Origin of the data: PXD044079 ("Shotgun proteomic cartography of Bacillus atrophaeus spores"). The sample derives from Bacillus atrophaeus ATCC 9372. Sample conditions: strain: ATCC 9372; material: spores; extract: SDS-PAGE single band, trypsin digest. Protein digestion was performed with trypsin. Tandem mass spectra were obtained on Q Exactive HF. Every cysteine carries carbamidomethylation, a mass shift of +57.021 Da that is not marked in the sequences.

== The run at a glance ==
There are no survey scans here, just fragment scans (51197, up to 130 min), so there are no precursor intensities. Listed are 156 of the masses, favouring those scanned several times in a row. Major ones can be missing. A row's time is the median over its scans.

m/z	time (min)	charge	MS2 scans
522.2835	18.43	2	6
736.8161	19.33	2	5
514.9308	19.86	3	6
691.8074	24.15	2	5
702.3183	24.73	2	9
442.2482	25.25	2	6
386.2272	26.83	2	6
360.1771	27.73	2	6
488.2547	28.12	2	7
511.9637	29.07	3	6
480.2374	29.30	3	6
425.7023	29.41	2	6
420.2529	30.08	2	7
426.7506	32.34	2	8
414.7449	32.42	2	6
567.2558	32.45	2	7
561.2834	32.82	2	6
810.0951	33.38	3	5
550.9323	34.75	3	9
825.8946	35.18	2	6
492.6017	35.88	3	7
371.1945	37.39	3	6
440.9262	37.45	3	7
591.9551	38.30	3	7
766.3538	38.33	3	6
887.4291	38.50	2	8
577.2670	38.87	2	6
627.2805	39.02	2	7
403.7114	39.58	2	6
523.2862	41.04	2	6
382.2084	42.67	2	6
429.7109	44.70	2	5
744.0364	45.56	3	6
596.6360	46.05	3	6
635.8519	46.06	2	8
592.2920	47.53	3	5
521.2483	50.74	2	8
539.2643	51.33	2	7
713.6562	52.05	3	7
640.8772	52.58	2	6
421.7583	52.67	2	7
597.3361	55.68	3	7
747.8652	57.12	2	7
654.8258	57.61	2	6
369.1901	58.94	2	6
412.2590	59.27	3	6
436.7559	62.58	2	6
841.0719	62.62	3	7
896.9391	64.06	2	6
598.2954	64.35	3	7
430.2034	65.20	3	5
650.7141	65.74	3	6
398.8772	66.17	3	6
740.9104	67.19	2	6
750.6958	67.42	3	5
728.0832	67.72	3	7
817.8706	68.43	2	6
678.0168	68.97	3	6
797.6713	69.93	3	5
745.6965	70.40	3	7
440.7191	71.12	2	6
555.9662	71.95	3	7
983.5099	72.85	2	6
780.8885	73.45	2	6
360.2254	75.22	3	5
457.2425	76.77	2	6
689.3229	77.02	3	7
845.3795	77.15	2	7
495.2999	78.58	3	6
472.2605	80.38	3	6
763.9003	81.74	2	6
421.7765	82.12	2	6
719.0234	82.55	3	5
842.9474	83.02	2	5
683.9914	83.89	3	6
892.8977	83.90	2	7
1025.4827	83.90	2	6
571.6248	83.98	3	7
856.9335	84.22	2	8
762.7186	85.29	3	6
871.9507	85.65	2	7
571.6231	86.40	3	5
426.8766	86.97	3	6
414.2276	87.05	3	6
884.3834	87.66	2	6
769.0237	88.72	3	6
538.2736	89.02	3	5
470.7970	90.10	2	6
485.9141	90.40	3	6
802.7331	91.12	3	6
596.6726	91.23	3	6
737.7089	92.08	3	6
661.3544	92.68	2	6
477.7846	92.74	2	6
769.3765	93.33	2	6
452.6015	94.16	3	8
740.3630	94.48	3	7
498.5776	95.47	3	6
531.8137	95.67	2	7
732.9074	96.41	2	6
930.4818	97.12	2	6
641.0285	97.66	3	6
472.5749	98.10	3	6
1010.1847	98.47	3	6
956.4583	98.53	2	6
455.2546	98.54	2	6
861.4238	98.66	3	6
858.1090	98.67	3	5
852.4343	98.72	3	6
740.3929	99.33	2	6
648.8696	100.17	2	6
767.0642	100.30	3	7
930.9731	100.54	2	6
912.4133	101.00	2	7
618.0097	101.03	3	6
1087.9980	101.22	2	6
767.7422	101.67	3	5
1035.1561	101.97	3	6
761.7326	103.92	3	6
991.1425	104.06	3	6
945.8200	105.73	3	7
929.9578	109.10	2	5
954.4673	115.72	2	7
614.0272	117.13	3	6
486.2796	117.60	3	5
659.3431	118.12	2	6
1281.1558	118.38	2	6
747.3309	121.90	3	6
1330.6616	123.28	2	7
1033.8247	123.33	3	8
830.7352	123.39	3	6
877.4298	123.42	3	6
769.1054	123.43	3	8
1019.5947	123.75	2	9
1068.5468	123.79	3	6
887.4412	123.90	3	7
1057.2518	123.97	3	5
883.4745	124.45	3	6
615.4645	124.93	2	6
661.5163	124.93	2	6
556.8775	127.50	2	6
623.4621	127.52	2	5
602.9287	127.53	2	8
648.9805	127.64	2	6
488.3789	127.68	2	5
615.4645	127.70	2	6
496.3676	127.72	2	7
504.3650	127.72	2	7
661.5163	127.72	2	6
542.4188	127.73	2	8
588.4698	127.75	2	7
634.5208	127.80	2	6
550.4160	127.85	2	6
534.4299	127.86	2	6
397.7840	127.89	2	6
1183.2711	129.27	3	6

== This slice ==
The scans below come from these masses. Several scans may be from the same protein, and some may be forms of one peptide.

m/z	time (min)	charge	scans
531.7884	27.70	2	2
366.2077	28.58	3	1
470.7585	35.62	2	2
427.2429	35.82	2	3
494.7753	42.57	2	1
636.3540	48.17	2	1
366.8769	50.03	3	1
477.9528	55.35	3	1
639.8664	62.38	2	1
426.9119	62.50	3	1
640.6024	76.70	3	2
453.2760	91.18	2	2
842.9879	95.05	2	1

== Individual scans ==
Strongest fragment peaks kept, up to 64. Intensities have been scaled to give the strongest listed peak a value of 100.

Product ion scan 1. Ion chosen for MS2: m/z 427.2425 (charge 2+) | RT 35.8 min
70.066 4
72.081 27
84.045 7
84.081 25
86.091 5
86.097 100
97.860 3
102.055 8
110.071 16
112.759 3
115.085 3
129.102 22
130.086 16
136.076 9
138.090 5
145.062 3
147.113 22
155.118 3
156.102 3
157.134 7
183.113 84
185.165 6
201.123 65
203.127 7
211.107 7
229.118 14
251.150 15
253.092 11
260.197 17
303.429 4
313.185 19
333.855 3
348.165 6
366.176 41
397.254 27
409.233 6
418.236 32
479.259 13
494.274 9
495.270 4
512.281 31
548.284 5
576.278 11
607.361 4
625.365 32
Fragment ions:
- y1 +K, 147.113
- y2 +L, 260.197
- y3 +H, 397.254
- y4 +D, 512.281
- y5 +L, 625.365
- y5^2, 313.185
- b2 +EV, 229.118
- y1-H2O, 129.102
- y1-NH3, 130.086
- y4-H2O, 494.274
- y5-H2O, 607.361
- b2-H2O, 211.107
- b5-H2O, 576.278
- a1, 102.055
- a2, 201.123
- precursor-H2O^2, 418.236
- HL internal, 251.150
- DH internal, 253.092
- LDH internal, 366.176
- LDHL internal, 479.259
- imm. V, 72.081
- imm. E-H2O, 84.045
- imm. K-NH3, 84.081
- imm. L/I, 86.097
- imm. H, 110.071
Proposed peptide: EVLDHLK
Confidence: about even, 50%
Other candidates: EVLDHIK - about even, 50%
Protein: GTP cyclohydrolase 1 (folE, A0ABM5LY39)

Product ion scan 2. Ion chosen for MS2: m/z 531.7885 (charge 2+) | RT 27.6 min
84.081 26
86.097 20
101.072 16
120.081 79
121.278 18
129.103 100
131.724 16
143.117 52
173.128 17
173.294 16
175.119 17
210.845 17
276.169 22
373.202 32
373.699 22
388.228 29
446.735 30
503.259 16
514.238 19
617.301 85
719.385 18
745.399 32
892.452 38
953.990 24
Fragment ions:
- y1 +R, 175.119
- y4 +AAA, 388.228
- y5 +D, 503.259
- y6 +N, 617.301
- y7 +K, 745.399
- y7^2, 373.202
- y8 +F, 892.452
- y8^2, 446.735
- b7^2, 373.699
- a2, 143.117
- FK internal, 276.169
- imm. K-NH3, 84.081
- imm. L/I, 86.097
- imm. F, 120.081
Proposed peptide: GIFKNDAAAR
Confidence: almost certain, 99%
Protein: GTP cyclohydrolase 1 (folE, A0ABM5LY39)

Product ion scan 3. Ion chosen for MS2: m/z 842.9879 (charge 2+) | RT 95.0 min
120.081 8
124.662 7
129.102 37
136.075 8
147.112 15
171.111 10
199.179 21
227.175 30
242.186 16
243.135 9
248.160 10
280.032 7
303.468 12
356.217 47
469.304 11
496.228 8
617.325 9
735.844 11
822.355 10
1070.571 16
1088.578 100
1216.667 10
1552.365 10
Fragment ions:
- y1 +K, 147.112
- y2 +T, 248.160
- y10, 1088.578
- y11 +K, 1216.667
- b2 +LL, 227.175
- b3 +E, 356.217
- b4 +L, 469.304
- y1-H2O, 129.102
- y10-H2O, 1070.571
- a2, 199.179
- LK internal, 242.186
- LE internal, 243.135
Proposed peptide: LLELKPSTAIEEITK
Confidence: highly likely, 90%
Protein: Endonuclease MutS2 (mutS2, A0ABM5LZK9)

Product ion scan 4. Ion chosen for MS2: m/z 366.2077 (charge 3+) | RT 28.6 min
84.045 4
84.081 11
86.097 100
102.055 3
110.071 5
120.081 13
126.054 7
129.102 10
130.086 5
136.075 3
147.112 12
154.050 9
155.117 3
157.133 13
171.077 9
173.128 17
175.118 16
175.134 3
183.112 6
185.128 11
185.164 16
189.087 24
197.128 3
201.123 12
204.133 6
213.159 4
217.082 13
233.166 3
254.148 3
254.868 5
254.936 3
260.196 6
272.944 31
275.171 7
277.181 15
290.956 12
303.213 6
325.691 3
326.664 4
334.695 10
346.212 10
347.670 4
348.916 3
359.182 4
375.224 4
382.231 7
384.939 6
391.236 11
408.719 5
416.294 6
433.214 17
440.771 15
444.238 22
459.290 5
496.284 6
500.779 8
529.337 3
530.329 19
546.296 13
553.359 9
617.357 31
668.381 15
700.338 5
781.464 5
Fragment ions:
- y1 +R, 175.118
- y2 +K, 303.213
- y3 +I, 416.294
- y4 +H, 553.359
- y4^2, 277.181
- y5 +D, 668.381
- y5^2, 334.695
- y6 +L, 781.464
- y6^2, 391.236
- y7^2 +V, 440.771
- b2 +SE, 217.082
- y5-H2O^2, 325.691
- y6-H2O^2, 382.231
- y8-H2O^2, 496.284
- a2, 189.087
- imm. E-H2O, 84.045
- imm. K-NH3, 84.081
- imm. L/I, 86.097
- imm. E, 102.055
- imm. H, 110.071
Proposed peptide: SEVLDHIKR
Confidence: almost certain, 99%
Protein: GTP cyclohydrolase 1 (folE, A0ABM5LY39)

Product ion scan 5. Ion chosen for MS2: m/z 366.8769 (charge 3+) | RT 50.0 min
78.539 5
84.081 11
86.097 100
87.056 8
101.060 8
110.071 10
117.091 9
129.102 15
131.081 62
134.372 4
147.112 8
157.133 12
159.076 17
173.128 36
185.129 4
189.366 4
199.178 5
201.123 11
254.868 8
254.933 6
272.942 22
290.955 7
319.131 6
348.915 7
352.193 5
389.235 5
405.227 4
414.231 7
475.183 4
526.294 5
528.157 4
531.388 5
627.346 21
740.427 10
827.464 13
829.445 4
Fragment ions:
- y1 +K, 147.112
- y3 +LE, 389.235
- y4 +H, 526.294
- y5 +T, 627.346
- y6 +I, 740.427
- y7 +S, 827.464
- y7^2, 414.231
- b2 +SA, 159.076
- y1-H2O, 129.102
- y7-H2O^2, 405.227
- a2, 131.081
- AL-CO internal, 157.133
- LS-CO internal, 173.128
- AL internal, 185.129
- LS internal, 201.123
- imm. K-NH3, 84.081
- imm. L/I, 86.097
- imm. H, 110.071
Proposed peptide: SALSITHLEK
Confidence: almost certain, 99%
Protein: Response regulator aspartate phosphatase (BATR1942_20635, A0ABM5M528)

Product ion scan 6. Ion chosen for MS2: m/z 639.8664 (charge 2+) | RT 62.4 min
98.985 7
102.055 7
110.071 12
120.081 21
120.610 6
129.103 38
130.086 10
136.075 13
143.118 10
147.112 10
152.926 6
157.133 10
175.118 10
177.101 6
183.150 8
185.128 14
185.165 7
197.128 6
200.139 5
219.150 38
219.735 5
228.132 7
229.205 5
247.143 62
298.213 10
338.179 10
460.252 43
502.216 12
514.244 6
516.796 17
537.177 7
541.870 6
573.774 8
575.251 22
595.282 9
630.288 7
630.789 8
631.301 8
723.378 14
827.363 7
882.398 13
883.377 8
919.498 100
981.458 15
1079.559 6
Fragment ions:
- y1 +R, 175.118
- y2 +Y, 338.179
- y4 +QE, 595.282
- y5 +K, 723.378
- y7 +PV, 919.498
- y7^2, 460.252
- y8^2 +I, 516.796
- b2 +FV, 247.143
- a2, 219.150
- PV internal, 197.128
- imm. E, 102.055
- imm. F, 120.081
- imm. Y, 136.075
Proposed peptide: FVIPVKQEYR
Confidence: almost certain, 99%
Protein: Endonuclease MutS2 (mutS2, A0ABM5LZK9)

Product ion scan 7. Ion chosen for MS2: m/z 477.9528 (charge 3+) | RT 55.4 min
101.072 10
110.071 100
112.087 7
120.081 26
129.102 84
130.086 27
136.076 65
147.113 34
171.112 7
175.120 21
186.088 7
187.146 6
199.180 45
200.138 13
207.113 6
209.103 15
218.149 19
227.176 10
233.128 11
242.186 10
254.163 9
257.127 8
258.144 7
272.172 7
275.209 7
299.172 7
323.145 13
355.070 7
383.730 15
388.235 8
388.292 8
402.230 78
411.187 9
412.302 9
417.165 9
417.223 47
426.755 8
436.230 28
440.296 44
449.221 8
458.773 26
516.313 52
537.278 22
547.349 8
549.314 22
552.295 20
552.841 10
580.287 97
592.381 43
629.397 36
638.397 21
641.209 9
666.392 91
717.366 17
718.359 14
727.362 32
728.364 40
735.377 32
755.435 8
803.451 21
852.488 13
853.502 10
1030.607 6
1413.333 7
Fragment ions:
- y1 +K, 147.113
- y2 +A, 218.149
- y5 +IGQ, 516.313
- y6 +I, 629.397
- y7^2 +H, 383.730
- b4, 440.296
- b6 +PE, 666.392
- b7 +H, 803.451
- b7^2, 402.230
- b8^2 +I, 458.773
- y1-H2O, 129.102
- y1-NH3, 130.086
- y2-H2O, 200.138
- a4, 412.302
- a6, 638.397
- IGQ internal, 299.172
- imm. Q, 101.072
- imm. H, 110.071
- imm. R-NH3, 112.087
Proposed peptide: RLGLPEHIIGQAK
Confidence: almost certain, 99%
Protein: Endonuclease MutS2 (mutS2, A0ABM5LZK9)
Looks chimeric with: AHNILM[+15.9949]PTFSQR, 3+, precursor 477.58. Ions: y1 175.120, b2 209.103, b3 323.145, b4 436.230, y4 537.278, b5 549.314, y6 735.377

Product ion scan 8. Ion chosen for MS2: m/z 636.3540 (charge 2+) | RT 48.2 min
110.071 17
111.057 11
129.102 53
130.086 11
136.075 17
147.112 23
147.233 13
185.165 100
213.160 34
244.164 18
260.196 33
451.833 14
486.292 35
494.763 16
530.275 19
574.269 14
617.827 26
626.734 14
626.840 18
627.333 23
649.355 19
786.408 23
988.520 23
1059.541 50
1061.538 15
Fragment ions:
- y1 +K, 147.112
- y2 +L, 260.196
- y5 +YPE, 649.355
- y8 +TTH, 988.520
- y8^2, 494.763
- y9 +A, 1059.541
- y9^2, 530.275
- b2 +VI, 213.160
- b5 +ATT, 486.292
- b7 +HY, 786.408
- y1-H2O, 129.102
- y1-NH3, 130.086
- a2, 185.165
- imm. H, 110.071
- imm. Y, 136.075
Proposed peptide: VIATTHYPELK
Confidence: almost certain, 99%
Protein: Endonuclease MutS2 (mutS2, A0ABM5LZK9)

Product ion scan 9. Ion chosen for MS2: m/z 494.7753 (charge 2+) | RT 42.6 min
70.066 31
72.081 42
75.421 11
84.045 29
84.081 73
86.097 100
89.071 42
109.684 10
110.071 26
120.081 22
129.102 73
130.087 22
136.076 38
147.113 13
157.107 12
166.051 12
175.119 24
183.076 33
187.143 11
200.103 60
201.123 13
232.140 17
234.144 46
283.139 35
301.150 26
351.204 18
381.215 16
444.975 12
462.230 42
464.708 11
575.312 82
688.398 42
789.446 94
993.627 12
Fragment ions:
- y1 +R, 175.119
- y2 +G, 232.140
- y4 +TE, 462.230
- y5 +L, 575.312
- y6 +I, 688.398
- y7 +T, 789.446
- b2 +AQ, 200.103
- b3 +T, 301.150
- y1-H2O, 157.107
- b2-NH3, 183.076
- b3-H2O, 283.139
- imm. E-H2O, 84.045
- imm. L/I, 86.097
Proposed peptide: AQTILTEGR
Confidence: almost certain, 99%
Protein: Response regulator aspartate phosphatase (BATR1942_20635, A0ABM5M528)

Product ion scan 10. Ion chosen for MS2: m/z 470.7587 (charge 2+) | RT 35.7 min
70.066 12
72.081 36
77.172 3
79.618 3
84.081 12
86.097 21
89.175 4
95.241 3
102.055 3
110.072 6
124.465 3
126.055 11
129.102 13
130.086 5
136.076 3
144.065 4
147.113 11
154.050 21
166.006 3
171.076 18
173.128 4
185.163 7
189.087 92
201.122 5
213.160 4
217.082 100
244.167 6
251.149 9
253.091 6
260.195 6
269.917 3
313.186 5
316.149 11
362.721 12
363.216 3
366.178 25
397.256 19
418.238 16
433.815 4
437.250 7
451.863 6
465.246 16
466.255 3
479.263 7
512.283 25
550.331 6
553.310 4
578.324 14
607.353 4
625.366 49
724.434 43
Compared with scan 4, this peptide measures about 156.10 Da lighter. Recurring here: scan 4's b2. Shifted by that mass: scan 4's y2 to 147.113 (y1 here), y3 to 260.195 (y2 here), y4 to 397.256 (y3 here), y5 to 512.283 (y4 here), y6 to 625.366 (y5 here).
Fragment ions:
- y1 +K, 147.113
- y2 +I, 260.195
- y3 +H, 397.256
- y4 +D, 512.283
- y5 +L, 625.366
- y5^2, 313.186
- y6 +V, 724.434
- y6^2, 362.721
- b2 +SE, 217.082
- b3 +V, 316.149
- y1-H2O, 129.102
- y1-NH3, 130.086
- y5-H2O, 607.353
- y7-H2O^2, 418.238
- a2, 189.087
- VL-CO internal, 185.163
- VL internal, 213.160
- HI internal, 251.149
- DH internal, 253.091
- LDH internal, 366.178
- VLDH internal, 465.246
- LDHI internal, 479.263
- imm. V, 72.081
- imm. K-NH3, 84.081
- imm. L/I, 86.097
- imm. E, 102.055
- imm. H, 110.072
Proposed peptide: SEVLDHIK
Confidence: almost certain, 99%
Protein: GTP cyclohydrolase 1 (folE, A0ABM5LY39)

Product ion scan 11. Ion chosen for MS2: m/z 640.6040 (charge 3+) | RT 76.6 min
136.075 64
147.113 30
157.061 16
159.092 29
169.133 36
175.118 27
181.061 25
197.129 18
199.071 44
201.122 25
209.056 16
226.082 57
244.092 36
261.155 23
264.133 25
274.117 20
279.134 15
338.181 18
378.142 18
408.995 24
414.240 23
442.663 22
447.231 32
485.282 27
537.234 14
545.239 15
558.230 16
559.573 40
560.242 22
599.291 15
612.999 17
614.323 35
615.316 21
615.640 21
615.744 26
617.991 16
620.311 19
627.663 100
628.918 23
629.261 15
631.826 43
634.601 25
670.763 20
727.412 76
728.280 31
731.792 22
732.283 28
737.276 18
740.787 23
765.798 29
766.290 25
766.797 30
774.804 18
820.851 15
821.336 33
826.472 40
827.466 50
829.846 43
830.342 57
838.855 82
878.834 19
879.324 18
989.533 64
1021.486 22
Fragment ions: no assignments
Proposed peptide: unassigned

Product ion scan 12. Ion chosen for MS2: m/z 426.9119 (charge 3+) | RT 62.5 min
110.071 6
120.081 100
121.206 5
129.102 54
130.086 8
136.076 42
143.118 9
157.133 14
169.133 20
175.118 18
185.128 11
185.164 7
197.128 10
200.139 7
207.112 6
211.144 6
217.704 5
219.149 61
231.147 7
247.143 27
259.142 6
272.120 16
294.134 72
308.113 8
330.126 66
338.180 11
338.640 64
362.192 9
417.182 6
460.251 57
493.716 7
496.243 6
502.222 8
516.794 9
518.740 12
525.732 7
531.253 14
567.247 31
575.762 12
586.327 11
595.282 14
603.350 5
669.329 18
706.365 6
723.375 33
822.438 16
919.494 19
Same neutral mass as scan 6, at another charge and at about the same time. The peaks in common include scan 6's b2, y1, y2, y4, y5, y7, y7^2 and y8^2.
Fragment ions:
- y1 +R, 175.118
- y2 +Y, 338.180
- y4 +QE, 595.282
- y5 +K, 723.375
- y5^2, 362.192
- y6 +V, 822.438
- y7 +P, 919.494
- y7^2, 460.251
- y8^2 +I, 516.794
- b2 +FV, 247.143
- a2, 219.149
- PV-CO internal, 169.133
- PV internal, 197.128
- IP internal, 211.144
- imm. F, 120.081
- imm. Y, 136.076
Proposed peptide: FVIPVKQEYR
Confidence: almost certain, 99%
Protein: Endonuclease MutS2 (mutS2, A0ABM5LZK9)

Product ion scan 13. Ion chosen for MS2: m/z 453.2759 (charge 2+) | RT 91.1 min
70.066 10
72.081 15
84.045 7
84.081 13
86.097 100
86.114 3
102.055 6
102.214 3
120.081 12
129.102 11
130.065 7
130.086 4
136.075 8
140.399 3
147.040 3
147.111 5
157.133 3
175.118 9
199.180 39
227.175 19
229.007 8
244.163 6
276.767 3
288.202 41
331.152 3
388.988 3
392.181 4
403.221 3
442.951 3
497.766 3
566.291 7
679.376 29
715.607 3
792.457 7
Fragment ions:
- y1 +R, 175.118
- y2 +L, 288.202
- y4 +YD, 566.291
- y5 +L, 679.376
- y6 +L, 792.457
- b2 +IL, 227.175
- a2, 199.180
- LYD internal, 392.181
- imm. L/I, 86.097
- imm. Y, 136.075
Proposed peptide: ILLYDLR
Confidence: almost certain, 99%
Protein: Response regulator aspartate phosphatase (BATR1942_20635, A0ABM5M528)

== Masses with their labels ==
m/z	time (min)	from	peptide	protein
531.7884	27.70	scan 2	GIFKNDAAAR	folE
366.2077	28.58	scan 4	SEVLDHIKR	folE
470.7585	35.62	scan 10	SEVLDHIK	folE
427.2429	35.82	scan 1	EVLDHLK (I or L uncertain)	folE
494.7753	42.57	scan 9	AQTILTEGR	Response regulator aspartate phosphatase (A0ABM5M528)
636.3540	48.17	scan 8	VIATTHYPELK	mutS2
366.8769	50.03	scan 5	SALSITHLEK	Response regulator aspartate phosphatase (A0ABM5M528)
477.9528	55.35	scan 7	RLGLPEHIIGQAK	mutS2
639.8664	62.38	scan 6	FVIPVKQEYR	mutS2
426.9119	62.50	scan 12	FVIPVKQEYR	mutS2
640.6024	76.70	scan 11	unassigned	-
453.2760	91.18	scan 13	ILLYDLR	Response regulator aspartate phosphatase (A0ABM5M528)
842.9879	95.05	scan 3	LLELKPSTAIEEITK	mutS2

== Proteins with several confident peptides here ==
- Scans 1, 2, 4 and 10: 4 peptides of GTP cyclohydrolase 1 (folE, A0ABM5LY39). These scans cover residues 170-188 of its 190 residues.
- Scans 3, 6, 7, 8 and 12: 4 peptides of Endonuclease MutS2 (mutS2, A0ABM5LZK9). These scans cover residues 31-45, 197-206, 444-454 and 497-509 of its 785 residues.
- Scans 5, 9 and 13: 3 peptides of Response regulator aspartate phosphatase (BATR1942_20635, A0ABM5M528). These scans cover residues 61-67, 230-239 and 272-280 of its 370 residues.